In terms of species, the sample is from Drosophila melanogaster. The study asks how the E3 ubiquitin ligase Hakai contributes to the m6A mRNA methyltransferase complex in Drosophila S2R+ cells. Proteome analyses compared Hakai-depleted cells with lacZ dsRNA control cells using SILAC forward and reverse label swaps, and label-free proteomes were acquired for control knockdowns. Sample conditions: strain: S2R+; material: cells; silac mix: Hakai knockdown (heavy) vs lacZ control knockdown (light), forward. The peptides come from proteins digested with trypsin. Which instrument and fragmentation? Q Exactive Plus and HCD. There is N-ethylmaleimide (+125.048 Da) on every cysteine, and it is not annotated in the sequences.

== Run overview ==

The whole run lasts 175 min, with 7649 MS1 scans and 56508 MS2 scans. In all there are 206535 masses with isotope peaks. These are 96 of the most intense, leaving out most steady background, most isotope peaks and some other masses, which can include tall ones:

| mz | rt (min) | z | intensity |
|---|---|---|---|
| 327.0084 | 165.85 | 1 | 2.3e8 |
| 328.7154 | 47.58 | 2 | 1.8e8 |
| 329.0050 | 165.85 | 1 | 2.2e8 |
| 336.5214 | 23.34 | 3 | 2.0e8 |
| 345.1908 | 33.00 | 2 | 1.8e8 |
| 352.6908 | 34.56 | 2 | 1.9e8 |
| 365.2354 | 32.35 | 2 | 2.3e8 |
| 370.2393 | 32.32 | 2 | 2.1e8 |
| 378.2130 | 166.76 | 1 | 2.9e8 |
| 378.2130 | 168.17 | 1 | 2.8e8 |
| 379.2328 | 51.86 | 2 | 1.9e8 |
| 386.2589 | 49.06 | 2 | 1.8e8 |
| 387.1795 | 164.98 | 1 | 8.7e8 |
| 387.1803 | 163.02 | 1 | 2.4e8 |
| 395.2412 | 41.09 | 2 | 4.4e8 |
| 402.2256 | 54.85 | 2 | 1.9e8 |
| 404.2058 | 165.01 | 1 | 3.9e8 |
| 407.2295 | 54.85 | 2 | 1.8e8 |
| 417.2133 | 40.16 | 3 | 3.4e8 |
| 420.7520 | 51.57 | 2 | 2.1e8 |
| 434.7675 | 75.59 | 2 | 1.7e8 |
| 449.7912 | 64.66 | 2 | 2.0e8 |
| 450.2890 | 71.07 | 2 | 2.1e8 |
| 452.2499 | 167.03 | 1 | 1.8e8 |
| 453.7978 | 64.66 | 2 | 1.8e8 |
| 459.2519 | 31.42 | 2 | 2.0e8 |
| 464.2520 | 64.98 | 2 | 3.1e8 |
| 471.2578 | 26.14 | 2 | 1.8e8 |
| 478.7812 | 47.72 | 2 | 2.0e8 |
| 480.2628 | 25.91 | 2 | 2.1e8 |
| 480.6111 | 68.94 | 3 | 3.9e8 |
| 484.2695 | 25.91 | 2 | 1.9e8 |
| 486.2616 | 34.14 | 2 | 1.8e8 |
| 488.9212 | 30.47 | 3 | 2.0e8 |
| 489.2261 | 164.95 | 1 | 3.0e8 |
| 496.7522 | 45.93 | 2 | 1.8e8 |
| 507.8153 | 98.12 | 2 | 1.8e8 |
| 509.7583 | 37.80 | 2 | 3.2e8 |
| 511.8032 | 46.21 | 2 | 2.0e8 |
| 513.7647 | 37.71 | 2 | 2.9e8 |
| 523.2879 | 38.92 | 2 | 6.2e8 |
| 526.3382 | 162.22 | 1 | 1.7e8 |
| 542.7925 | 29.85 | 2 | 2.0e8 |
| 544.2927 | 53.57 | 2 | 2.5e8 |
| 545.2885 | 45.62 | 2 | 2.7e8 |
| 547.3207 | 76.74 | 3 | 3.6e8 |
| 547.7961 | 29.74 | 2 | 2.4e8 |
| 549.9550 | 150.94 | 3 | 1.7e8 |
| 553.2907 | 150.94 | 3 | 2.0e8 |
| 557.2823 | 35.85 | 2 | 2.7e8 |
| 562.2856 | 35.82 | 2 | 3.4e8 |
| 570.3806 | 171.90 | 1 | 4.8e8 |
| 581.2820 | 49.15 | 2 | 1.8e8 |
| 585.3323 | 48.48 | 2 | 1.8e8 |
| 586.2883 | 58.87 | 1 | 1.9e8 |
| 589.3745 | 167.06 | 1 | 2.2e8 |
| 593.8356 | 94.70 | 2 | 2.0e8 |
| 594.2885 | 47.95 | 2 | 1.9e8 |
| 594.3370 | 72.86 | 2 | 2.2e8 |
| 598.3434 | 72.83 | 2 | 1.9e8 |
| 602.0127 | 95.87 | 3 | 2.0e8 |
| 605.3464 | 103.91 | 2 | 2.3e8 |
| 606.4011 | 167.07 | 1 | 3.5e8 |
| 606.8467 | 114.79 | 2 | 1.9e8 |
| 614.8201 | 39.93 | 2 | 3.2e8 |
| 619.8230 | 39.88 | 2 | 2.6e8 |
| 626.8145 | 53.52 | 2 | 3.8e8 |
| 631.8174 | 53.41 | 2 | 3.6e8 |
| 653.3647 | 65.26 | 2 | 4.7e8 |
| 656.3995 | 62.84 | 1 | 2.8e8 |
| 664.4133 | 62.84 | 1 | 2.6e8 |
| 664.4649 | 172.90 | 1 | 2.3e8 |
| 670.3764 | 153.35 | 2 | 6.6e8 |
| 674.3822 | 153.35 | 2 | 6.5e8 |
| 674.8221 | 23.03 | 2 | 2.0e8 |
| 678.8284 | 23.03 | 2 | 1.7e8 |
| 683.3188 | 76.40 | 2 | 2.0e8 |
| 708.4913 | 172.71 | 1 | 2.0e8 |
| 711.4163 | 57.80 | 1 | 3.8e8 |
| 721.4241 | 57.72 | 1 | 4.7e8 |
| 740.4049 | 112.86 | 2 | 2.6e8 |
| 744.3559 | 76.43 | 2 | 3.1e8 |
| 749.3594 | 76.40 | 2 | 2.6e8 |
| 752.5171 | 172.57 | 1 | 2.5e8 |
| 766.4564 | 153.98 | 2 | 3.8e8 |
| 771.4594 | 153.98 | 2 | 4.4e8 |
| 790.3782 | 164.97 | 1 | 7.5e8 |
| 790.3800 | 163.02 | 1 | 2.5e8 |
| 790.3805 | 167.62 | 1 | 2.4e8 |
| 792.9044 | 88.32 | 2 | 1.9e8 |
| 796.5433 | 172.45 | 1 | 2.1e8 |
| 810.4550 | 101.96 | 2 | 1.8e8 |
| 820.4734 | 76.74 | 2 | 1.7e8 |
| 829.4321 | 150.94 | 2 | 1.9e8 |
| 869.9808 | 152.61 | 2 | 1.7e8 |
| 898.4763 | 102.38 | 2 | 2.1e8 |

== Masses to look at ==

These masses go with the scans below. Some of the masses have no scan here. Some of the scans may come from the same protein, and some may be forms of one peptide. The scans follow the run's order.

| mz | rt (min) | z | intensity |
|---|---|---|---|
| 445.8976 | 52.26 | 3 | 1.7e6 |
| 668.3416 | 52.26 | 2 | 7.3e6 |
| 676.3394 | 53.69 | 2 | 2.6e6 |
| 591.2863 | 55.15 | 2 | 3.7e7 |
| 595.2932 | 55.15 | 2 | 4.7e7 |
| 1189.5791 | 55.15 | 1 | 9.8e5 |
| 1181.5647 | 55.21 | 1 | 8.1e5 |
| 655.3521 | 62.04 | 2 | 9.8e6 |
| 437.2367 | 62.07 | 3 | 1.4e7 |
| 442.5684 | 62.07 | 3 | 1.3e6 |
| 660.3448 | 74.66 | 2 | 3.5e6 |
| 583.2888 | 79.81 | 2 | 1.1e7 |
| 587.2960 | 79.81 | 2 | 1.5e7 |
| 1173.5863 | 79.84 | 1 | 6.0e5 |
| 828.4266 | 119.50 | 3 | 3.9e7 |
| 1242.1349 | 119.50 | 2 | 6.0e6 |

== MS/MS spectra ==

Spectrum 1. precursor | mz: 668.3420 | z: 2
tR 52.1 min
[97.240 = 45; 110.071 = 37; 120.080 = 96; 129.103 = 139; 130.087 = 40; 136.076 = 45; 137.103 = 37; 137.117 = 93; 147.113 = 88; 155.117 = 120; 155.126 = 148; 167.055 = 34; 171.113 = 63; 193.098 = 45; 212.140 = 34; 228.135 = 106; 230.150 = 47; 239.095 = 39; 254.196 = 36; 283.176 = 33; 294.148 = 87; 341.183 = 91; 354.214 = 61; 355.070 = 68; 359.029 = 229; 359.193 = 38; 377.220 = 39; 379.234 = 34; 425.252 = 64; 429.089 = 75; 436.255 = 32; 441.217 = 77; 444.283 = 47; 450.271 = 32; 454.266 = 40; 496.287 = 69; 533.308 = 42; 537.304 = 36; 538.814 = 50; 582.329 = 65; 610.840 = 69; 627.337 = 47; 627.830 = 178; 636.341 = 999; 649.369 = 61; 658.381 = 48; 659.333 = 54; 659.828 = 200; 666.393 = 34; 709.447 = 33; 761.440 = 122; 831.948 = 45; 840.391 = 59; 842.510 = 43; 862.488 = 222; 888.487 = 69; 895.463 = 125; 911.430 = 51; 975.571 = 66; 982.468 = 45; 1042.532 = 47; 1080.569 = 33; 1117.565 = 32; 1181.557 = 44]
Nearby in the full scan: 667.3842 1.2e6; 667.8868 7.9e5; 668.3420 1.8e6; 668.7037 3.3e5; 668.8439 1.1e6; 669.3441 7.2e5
Peptide: [Delta:H(2)C(2)]-KGAAAAGLNDFM[Oxidation]K (prob. 0.90)
From: Stress-induced-phosphoprotein 1 (Stip1, Q9VPN5)
Assigned peaks: 636.341: prec-64(2+), 659.828: prec-17(2+), 129.103: y1-18, 895.463: b10, 155.117: b1, 120.080: Imm-F, 147.113: y1, 294.148: y2, 441.217: y3, 496.287: b6, 425.252: b5, 354.214: b4, 649.369: b8-17, 840.391: y7, 659.333: prec-18(2+), 911.430: y8, 230.150: y2-64, 1042.532: b11, 982.468: y9, 1181.557: y12, 130.087: y1-17, 377.220: y3-64, 212.140: b2, 666.393: b8, 283.176: b3, 1117.565: y12-64

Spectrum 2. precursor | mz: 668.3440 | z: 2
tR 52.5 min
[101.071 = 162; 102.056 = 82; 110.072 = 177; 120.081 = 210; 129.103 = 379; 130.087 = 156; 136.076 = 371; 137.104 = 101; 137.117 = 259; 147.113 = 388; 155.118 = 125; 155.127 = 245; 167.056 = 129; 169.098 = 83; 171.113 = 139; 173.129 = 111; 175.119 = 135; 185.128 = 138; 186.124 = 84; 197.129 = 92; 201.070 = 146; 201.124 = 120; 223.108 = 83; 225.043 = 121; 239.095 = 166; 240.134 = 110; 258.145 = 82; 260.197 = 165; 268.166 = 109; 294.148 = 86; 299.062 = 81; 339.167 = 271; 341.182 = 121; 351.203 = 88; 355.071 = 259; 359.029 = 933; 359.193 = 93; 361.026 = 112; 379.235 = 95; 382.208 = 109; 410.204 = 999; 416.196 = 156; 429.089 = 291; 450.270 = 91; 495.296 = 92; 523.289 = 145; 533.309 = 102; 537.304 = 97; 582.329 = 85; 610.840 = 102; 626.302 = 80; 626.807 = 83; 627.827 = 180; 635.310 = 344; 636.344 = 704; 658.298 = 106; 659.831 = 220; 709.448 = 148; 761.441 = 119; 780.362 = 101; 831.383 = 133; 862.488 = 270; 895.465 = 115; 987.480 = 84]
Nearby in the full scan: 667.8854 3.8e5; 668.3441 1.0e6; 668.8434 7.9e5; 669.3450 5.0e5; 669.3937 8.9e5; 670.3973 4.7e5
Peptide: unassigned

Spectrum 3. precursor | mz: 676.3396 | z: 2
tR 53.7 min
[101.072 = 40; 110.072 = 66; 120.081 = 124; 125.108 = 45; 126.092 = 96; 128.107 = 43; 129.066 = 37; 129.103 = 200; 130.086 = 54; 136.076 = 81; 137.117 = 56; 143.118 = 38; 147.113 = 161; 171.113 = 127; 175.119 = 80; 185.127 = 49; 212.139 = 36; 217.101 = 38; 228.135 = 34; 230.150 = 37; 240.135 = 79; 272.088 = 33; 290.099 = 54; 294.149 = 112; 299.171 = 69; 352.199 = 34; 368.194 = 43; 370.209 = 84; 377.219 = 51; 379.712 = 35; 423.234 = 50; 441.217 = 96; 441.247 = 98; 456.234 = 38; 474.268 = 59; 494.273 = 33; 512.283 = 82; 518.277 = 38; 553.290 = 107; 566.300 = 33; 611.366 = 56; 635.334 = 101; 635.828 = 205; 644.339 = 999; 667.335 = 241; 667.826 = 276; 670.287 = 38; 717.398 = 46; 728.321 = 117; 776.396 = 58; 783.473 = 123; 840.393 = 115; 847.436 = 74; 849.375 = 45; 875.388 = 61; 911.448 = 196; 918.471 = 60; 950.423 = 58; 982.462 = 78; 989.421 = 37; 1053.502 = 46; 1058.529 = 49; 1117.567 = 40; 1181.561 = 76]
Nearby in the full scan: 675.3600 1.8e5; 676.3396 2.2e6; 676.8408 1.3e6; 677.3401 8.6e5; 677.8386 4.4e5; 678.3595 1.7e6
Compared with scan 1, this peptide measures about 16.00 Da heavier. The peaks in common include scan 1's y1, y2, y3, y7, y9 and y12. Shifted by that mass: that scan's b1 to 171.113, b2 to 228.135, b3 to 299.171, b4 to 370.209, b5 to 441.247.
Peptide: [Acetyl]-KGAAAAGLNDFM[Oxidation]K (prob. 0.90)
From: Stress-induced-phosphoprotein 1 (Stip1, Q9VPN5)
Assigned peaks: 644.339: prec-64(2+), 667.826: prec-17(2+), 667.335: prec-18(2+), 129.103: y1-18, 147.113: y1, 171.113: b1, 120.081: Imm-F, 840.393: y7, 294.149: y2, 441.247: b5, 441.217: y3, 370.209: b4, 512.283: b6, 982.462: y9, 1181.561: y12, 847.436: y8-64, 299.171: b3, 918.471: y9-64, 776.396: y7-64, 130.086: y1-17, 377.219: y3-64, 423.234: b5-18, 1058.529: b11, 1053.502: y10, 101.072: internal-GA-28, 1117.567: y12-64, 670.287: y5, 143.118: a1, 456.234: b10(2+), 230.150: y2-64, 129.066: internal-GA, 352.199: b4-18, 228.135: b2, 494.273: b6-18

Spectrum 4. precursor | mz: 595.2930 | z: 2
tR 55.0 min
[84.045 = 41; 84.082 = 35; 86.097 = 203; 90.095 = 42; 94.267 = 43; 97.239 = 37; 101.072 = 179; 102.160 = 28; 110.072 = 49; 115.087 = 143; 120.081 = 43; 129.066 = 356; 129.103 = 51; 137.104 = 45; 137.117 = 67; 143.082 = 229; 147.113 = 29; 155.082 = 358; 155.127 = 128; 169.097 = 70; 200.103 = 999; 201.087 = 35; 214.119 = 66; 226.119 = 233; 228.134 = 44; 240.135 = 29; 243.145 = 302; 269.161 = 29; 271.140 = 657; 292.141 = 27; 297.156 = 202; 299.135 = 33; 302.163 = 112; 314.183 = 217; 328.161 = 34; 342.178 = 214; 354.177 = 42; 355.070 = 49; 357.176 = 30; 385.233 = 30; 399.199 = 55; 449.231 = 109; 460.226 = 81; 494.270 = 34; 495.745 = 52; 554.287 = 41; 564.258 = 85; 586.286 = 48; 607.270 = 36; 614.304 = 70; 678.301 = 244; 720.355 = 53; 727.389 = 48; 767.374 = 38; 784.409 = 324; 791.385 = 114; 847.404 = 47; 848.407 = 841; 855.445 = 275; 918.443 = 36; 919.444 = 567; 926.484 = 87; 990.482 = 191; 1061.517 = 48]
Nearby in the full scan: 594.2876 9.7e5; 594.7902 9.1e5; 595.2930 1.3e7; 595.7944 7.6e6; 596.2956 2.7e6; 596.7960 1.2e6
Peptide: GAAAAGLNDFM[Oxidation]K[Label:13C(6)15N(2)] (prob. 0.99)
From: Stress-induced-phosphoprotein 1 (Stip1, Q9VPN5)
Assigned peaks: 200.103: b3, 848.407: y7, 271.140: b4, 919.444: y8, 129.066: b2, 784.409: y7-64, 243.145: a4, 855.445: y8-64, 678.301: y5, 143.082: internal-AA, 314.183: a5, 342.178: b5, 86.097: Imm-L/I, 990.482: y9, 101.072: a2, 115.087: internal-AA-28, 155.127: y1, 791.385: y6, 302.163: y2, 449.231: y3, 926.484: y9-64, 564.258: y4, 460.226: y8(2+), 614.304: y5-64, 137.117: y1-18, 214.119: internal-AAA, 399.199: b6, 495.745: y9(2+), 1061.517: y10, 727.389: y6-64, 586.286: prec-18(2+), 228.134: internal-LN, 120.081: Imm-F, 494.270: b7-18, 385.233: y3-64

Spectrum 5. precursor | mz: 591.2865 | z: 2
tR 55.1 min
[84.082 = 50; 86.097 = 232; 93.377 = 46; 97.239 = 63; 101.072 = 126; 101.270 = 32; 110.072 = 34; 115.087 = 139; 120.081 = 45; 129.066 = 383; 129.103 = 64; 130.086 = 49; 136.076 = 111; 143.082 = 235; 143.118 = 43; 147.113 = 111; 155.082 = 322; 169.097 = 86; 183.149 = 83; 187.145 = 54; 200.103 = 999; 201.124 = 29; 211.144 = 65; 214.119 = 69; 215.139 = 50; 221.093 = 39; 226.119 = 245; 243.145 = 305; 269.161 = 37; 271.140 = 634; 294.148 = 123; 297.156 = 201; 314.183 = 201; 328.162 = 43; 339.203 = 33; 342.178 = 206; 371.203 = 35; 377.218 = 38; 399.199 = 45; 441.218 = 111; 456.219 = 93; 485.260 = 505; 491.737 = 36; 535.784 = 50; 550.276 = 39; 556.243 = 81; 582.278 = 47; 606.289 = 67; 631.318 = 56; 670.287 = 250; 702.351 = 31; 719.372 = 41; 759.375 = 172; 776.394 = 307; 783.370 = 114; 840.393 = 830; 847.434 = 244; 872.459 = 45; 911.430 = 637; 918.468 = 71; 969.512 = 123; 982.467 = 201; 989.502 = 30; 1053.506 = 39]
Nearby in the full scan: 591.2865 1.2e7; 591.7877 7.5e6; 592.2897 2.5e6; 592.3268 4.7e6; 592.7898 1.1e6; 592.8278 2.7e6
Compared with scan 4, this peptide measures about 8.01 Da lighter. Shared peaks include scan 4's b2, b3, b4, b5 and b6. Shifted by that mass: that scan's y1 to 147.113, y2 to 294.148, y3 to 441.218, y4 to 556.243, y5 to 670.287.
Peptide: GAAAAGLNDFM[Oxidation]K (prob. 0.99)
From: Stress-induced-phosphoprotein 1 (Stip1, Q9VPN5)
Assigned peaks: 200.103: b3, 840.393: y7, 911.430: y8, 271.140: b4, 129.066: b2, 776.394: y7-64, 243.145: a4, 670.287: y5, 847.434: y8-64, 143.082: internal-AA, 86.097: Imm-L/I, 342.178: b5, 314.183: a5, 982.467: y9, 115.087: internal-AA-28, 101.072: a2, 294.148: y2, 783.370: y6, 147.113: y1, 441.218: y3, 456.219: y8(2+), 556.243: y4, 918.468: y9-64, 214.119: internal-AAA, 606.289: y5-64, 129.103: y1-18, 84.082: Imm-K-17, 130.086: y1-17, 582.278: prec-18(2+), 399.199: b6, 120.081: Imm-F, 719.372: y6-64, 1053.506: y10, 377.218: y3-64, 491.737: y9(2+), 371.203: a6, 989.502: y10-64

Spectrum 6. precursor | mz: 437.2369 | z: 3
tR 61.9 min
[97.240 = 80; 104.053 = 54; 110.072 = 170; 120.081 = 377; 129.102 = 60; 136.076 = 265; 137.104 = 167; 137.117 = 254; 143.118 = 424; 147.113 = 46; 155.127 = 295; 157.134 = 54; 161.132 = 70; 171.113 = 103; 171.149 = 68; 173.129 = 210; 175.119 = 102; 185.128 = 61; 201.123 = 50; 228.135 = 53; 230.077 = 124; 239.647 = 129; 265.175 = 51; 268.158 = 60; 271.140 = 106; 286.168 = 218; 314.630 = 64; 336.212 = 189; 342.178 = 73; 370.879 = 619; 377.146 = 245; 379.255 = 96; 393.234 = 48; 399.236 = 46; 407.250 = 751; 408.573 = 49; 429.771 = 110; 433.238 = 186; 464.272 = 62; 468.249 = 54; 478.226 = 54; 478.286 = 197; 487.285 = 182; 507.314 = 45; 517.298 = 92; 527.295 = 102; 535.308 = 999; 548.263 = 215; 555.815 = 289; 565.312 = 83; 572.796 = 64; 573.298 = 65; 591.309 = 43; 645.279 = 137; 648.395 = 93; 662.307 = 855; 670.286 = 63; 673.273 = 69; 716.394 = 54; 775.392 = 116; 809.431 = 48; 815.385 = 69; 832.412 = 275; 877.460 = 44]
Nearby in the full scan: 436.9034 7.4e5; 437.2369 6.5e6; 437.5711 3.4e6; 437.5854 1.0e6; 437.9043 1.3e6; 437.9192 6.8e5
Peptide: K[Label:13C(6)15N(2)]GAAAAGLNDFMK[Label:13C(6)15N(2)] (prob. 0.99)
From: Stress-induced-phosphoprotein 1 (Stip1, Q9VPN5)
Assigned peaks: 535.308: b7, 662.307: y5, 407.250: b5, 143.118: internal-GL-28, 120.081: Imm-F, 155.127: y1, 832.412: y7, 137.117: y1-18, 377.146: internal-NDF, 286.168: y2, 548.263: y4, 478.286: b6, 336.212: b4, 433.238: y3, 645.279: y5-17, 239.647: b6(2+), 230.077: internal-ND, 775.392: y6, 271.140: internal-GAAA, 171.113: internal-GL, 379.255: a5, 648.395: b8, 517.298: b7-18, 815.385: y7-17, 268.158: b7(2+), 104.053: Imm-M, 228.135: internal-LN, 265.175: b3, 507.314: a7, 877.460: b10

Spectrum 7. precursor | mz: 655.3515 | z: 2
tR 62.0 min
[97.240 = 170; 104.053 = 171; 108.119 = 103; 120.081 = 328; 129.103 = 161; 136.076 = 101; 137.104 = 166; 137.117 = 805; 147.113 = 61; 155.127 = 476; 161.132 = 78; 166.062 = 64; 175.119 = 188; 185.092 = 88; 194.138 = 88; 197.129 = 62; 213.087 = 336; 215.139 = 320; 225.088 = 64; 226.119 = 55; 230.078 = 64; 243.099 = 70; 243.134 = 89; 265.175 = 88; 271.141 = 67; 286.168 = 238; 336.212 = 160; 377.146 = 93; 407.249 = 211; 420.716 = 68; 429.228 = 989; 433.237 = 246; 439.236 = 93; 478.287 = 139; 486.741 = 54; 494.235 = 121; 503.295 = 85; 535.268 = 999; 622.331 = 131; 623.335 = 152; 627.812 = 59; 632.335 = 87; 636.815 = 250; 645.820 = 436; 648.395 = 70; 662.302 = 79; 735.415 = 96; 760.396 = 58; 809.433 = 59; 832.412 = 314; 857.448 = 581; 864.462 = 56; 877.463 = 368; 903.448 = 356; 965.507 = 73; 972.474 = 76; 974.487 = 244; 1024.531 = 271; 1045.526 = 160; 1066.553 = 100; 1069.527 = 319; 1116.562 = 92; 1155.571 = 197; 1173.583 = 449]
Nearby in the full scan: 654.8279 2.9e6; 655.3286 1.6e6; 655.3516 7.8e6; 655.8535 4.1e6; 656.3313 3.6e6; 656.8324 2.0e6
Same neutral mass as scan 6, in a different charge state and at about the same time. Shared peaks include scan 6's b6, b8, b10, y1, y2, y3, y5 and y7.
Peptide: K[Label:13C(6)15N(2)]GAAAAGLNDFMK[Label:13C(6)15N(2)] (prob. 0.99)
From: Stress-induced-phosphoprotein 1 (Stip1, Q9VPN5)
Assigned peaks: 137.117: y1-18, 155.127: y1, 1173.583: y12, 877.463: b10, 903.448: y8, 120.081: Imm-F, 832.412: y7, 1024.531: b11, 433.237: y3, 974.487: y9, 286.168: y2, 407.249: b5, 1155.571: b12, 104.053: Imm-M, 1045.526: y10, 336.212: b4, 478.287: b6, 377.146: internal-NDF, 439.236: b10(2+), 1116.562: y11, 194.138: b2, 265.175: b3, 662.302: y5, 648.395: b8, 271.141: internal-GAAA

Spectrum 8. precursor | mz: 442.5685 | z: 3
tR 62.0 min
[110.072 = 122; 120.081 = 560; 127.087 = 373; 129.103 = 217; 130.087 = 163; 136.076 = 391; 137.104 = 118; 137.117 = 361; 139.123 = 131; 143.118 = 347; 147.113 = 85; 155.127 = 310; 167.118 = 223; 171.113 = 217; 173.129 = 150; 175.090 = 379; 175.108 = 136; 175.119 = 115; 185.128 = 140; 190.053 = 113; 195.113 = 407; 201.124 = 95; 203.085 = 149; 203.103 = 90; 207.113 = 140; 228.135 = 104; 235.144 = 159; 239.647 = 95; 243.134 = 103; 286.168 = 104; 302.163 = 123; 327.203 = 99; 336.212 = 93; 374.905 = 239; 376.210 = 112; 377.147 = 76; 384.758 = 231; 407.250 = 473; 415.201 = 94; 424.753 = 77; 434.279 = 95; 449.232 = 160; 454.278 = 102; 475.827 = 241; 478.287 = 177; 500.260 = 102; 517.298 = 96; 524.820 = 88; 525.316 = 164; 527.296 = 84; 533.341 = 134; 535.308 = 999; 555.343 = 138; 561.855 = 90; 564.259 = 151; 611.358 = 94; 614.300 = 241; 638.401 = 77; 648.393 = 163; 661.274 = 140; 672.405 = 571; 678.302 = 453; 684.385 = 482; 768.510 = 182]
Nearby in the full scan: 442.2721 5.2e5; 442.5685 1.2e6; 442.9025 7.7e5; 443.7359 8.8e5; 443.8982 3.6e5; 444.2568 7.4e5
Against scan 6, the neutral mass is about 15.99 Da heavier. Shared peaks include scan 6's b4, b5, b6, b6(2+), b7, b8 and y1. Moved by the same mass: that scan's y2 to 302.163, y3 to 449.232, y4 to 564.259, y5 to 678.302.
Peptide: K[Label:13C(6)15N(2)]GAAAAGLNDFM[Oxidation]K[Label:13C(6)15N(2)] (prob. 0.99)
From: Stress-induced-phosphoprotein 1 (Stip1, Q9VPN5)
Assigned peaks: 535.308: b7, 120.081: Imm-F, 407.250: b5, 678.302: y5, 137.117: y1-18, 155.127: y1, 614.300: y5-64, 478.287: b6, 648.393: b8, 449.232: y3, 564.259: y4, 661.274: y5-17, 302.163: y2, 500.260: y4-64, 517.298: b7-18, 239.647: b6(2+), 336.212: b4, 377.147: internal-NDF

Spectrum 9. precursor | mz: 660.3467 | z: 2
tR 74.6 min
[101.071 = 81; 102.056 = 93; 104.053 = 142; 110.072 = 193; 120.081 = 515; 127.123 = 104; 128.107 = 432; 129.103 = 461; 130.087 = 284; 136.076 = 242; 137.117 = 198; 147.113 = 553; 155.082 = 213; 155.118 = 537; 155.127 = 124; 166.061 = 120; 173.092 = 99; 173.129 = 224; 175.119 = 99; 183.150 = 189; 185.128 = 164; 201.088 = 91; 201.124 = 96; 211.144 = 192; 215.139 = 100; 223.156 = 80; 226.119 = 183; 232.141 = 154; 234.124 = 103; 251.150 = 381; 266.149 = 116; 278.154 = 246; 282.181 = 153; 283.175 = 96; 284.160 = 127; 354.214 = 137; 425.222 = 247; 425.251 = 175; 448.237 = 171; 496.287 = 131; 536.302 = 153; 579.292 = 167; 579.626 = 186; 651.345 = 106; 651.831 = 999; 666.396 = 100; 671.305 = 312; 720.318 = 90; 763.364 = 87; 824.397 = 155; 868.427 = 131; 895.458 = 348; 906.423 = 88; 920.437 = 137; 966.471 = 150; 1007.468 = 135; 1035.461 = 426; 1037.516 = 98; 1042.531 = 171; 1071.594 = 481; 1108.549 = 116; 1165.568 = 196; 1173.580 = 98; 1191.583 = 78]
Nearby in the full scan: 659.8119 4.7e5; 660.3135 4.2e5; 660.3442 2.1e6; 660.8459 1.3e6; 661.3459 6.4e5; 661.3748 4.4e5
Relative to scan 1, the neutral mass is about 15.99 Da lighter. Shared peaks include that scan's b3, b4, b5, b6, b8, b10, b11 and y1. Shifted by that mass: scan 1's y2 to 278.154, y3 to 425.222, y7 to 824.397, y9 to 966.471, y12 to 1165.568.
Peptide: [Delta:H(2)C(2)]-KGAAAAGLNDFMK (prob. 0.80) or another sequence or form (prob. 0.20)
From: Stress-induced-phosphoprotein 1 (Stip1, Q9VPN5), if the peptide is right
Assigned peaks: 651.831: prec-17(2+), 147.113: y1, 155.118: b1, 120.081: Imm-F, 129.103: y1-18, 895.458: b10, 130.087: y1-17, 425.222: y3, 278.154: y2, 1165.568: y12, 425.251: b5, 448.237: b10(2+), 1042.531: b11, 824.397: y7, 966.471: y9, 104.053: Imm-M, 354.214: b4, 496.287: b6, 266.149: b3-17, 1108.549: y11, 127.123: a1, 666.396: b8, 1037.516: y10, 1173.580: b12, 283.175: b3

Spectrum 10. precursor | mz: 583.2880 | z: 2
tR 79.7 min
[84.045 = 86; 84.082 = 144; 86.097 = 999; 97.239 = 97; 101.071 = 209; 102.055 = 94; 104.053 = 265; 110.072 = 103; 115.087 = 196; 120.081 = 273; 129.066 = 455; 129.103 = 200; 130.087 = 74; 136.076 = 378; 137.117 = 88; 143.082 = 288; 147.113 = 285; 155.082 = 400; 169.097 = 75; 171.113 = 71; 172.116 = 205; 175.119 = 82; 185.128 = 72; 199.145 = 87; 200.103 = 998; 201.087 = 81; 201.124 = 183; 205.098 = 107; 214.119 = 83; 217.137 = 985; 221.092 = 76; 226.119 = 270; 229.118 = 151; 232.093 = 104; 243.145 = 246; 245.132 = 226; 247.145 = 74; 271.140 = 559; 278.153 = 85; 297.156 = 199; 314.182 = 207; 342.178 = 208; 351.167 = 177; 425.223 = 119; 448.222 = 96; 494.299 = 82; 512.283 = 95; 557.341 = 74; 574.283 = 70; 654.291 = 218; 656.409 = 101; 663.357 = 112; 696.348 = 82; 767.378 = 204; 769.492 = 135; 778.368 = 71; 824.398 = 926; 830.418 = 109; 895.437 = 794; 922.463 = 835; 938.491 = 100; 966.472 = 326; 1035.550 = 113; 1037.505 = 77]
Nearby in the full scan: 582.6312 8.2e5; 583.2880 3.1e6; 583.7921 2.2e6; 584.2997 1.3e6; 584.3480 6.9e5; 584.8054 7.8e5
Compared with scan 5, this peptide measures about 16.00 Da lighter. Recurring here: scan 5's b2, b3, b4, b5 and y1. Moved by the same mass: scan 5's y2 to 278.153, y3 to 425.223, y5 to 654.291, y6 to 767.378, y7 to 824.398.
Peptide: GAAAAGLNDFMK (prob. 0.99)
From: Stress-induced-phosphoprotein 1 (Stip1, Q9VPN5)
Assigned peaks: 86.097: Imm-L/I, 200.103: b3, 824.398: y7, 895.437: y8, 271.140: b4, 129.066: b2, 966.472: y9, 143.082: internal-AA, 147.113: y1, 120.081: Imm-F, 104.053: Imm-M, 243.145: a4, 654.291: y5, 101.071: a2, 342.178: b5, 314.182: a5, 767.378: y6, 129.103: y1-18, 115.087: internal-AA-28, 84.082: Imm-K-17, 425.223: y3, 448.222: y8(2+), 512.283: b7, 278.153: y2, 214.119: internal-AAA, 1037.505: y10, 130.087: y1-17, 171.113: internal-GL, 574.283: prec-18(2+)

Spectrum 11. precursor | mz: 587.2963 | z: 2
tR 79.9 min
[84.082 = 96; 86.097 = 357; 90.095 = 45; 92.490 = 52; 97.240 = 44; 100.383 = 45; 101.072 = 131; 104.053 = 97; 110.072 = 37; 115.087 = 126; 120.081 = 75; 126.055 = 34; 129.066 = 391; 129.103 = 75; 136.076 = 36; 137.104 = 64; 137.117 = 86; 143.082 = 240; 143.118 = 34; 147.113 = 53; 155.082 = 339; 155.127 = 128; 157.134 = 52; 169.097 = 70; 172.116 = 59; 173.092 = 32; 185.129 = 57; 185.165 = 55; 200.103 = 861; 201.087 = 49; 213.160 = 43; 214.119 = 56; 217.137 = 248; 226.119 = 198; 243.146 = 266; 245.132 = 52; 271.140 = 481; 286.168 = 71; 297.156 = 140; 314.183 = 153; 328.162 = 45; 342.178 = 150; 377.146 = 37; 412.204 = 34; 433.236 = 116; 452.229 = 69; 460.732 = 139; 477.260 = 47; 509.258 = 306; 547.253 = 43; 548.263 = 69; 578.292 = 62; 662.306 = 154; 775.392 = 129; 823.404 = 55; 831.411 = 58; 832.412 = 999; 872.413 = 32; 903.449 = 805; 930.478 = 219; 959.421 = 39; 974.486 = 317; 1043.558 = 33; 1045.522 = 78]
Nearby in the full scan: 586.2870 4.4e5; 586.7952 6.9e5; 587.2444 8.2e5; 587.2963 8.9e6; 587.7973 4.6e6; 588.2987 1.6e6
Compared with scan 10, this peptide measures about 8.02 Da heavier. Shared peaks include that scan's b2, b3, b4 and b5. Shifted by that mass: that scan's y1 to 155.127, y2 to 286.168, y3 to 433.236, y5 to 662.306, y6 to 775.392.
Peptide: GAAAAGLNDFMK[Label:13C(6)15N(2)] (prob. 0.99)
From: Stress-induced-phosphoprotein 1 (Stip1, Q9VPN5)
Assigned peaks: 832.412: y7, 200.103: b3, 903.449: y8, 271.140: b4, 129.066: b2, 86.097: Imm-L/I, 974.486: y9, 243.146: a4, 143.082: internal-AA, 662.306: y5, 314.183: a5, 342.178: b5, 101.072: a2, 775.392: y6, 155.127: y1, 115.087: internal-AA-28, 433.236: y3, 104.053: Imm-M, 137.117: y1-18, 1045.522: y10, 120.081: Imm-F, 286.168: y2, 452.229: y8(2+), 548.263: y4, 578.292: prec-18(2+), 214.119: internal-AAA, 377.146: internal-NDF

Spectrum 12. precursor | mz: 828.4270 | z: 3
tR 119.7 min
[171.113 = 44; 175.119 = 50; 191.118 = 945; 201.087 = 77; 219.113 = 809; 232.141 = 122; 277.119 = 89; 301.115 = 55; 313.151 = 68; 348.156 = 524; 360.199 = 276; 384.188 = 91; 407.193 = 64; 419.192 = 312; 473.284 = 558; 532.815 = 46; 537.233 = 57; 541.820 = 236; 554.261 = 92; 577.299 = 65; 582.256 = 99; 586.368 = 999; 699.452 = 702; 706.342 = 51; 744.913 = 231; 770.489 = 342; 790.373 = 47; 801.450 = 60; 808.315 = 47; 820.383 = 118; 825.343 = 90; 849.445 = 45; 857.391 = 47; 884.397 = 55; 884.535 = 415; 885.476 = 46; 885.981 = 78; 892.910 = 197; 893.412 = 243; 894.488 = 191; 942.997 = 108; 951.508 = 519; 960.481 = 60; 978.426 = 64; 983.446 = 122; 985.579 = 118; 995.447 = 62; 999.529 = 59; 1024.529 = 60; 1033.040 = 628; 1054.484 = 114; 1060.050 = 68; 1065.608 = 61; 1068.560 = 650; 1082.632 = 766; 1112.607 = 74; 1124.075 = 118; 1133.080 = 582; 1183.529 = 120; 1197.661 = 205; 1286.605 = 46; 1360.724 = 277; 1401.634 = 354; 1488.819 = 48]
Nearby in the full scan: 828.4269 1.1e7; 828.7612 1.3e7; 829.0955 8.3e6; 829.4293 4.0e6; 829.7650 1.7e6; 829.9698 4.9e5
Peptide: AFEAYNEGLKYDPTNAILLQGR (prob. 0.99)
From: Stress-induced-phosphoprotein 1 (Stip1, Q9VPN5)
Assigned peaks: 586.368: y5, 191.118: a2, 219.113: b2, 1082.632: y10, 699.452: y6, 1068.560: y19(2+), 1033.040: y18(2+), 1133.080: y20(2+), 473.284: y4, 348.156: b3, 951.508: y17(2+), 884.535: y8, 1401.634: b12, 770.489: y7, 419.192: b4, 1360.724: y12, 360.199: y3, 893.412: b16(2+) isotope, 541.820: y10(2+), 744.913: y13(2+), 1197.661: y11, 892.910: b16(2+), 894.488: y16(2+), 232.141: y2, 1124.075: y20-18(2+), 985.579: y9, 942.997: y17-17(2+), 582.256: b5, 554.261: a5, 384.188: internal-PTNA, 825.343: b7, 277.119: internal-FE, 885.981: y16-17(2+), 201.087: internal-EA, 1060.050: y19-17(2+), 313.151: internal-PTN, 978.426: b9-17, 407.193: internal-KYD, 995.447: b9, 1065.608: y10-17, 801.450: y14(2+), 1024.529: y18-17(2+), 301.115: internal-NEG, 884.397: b16-17(2+), 175.119: y1, 1488.819: y13, 808.315: b7-17, 857.391: b15(2+), 1286.605: b11, 885.476: y16-18(2+), 532.815: y10-18(2+), 171.113: internal-GL

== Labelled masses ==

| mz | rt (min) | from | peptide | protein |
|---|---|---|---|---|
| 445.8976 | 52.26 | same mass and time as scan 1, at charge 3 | [Delta:H(2)C(2)]-KGAAAAGLNDFM[Oxidation]K | Stip1 |
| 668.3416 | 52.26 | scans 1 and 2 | [Delta:H(2)C(2)]-KGAAAAGLNDFM[Oxidation]K | Stip1 |
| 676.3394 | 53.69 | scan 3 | [Acetyl]-KGAAAAGLNDFM[Oxidation]K | Stip1 |
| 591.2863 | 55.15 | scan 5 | GAAAAGLNDFM[Oxidation]K | Stip1 |
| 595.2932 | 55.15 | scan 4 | GAAAAGLNDFM[Oxidation]K[Label:13C(6)15N(2)] | Stip1 |
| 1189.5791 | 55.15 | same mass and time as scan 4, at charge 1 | GAAAAGLNDFM[Oxidation]K[Label:13C(6)15N(2)] | Stip1 |
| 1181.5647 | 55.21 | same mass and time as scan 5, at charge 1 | GAAAAGLNDFM[Oxidation]K | Stip1 |
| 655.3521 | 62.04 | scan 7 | K[Label:13C(6)15N(2)]GAAAAGLNDFMK[Label:13C(6)15N(2)] | Stip1 |
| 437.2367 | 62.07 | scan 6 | K[Label:13C(6)15N(2)]GAAAAGLNDFMK[Label:13C(6)15N(2)] | Stip1 |
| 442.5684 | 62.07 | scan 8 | K[Label:13C(6)15N(2)]GAAAAGLNDFM[Oxidation]K[Label:13C(6)15N(2)] | Stip1 |
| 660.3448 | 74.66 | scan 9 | [Delta:H(2)C(2)]-KGAAAAGLNDFMK (uncertain) | Stip1, if the peptide is right |
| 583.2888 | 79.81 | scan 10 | GAAAAGLNDFMK | Stip1 |
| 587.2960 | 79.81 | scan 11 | GAAAAGLNDFMK[Label:13C(6)15N(2)] | Stip1 |
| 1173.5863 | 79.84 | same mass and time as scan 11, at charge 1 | GAAAAGLNDFMK[Label:13C(6)15N(2)] | Stip1 |
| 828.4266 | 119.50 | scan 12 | AFEAYNEGLKYDPTNAILLQGR | Stip1 |
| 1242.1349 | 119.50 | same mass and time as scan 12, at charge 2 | AFEAYNEGLKYDPTNAILLQGR | Stip1 |

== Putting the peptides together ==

- Scans 1, 3, 4, 5, 6, 7, 8, 10, 11 and 12: 3 peptides of Stress-induced-phosphoprotein 1 (Stip1, Q9VPN5). These scans cover residues 78-112 of its 490 residues. Scan 9 may belong here too.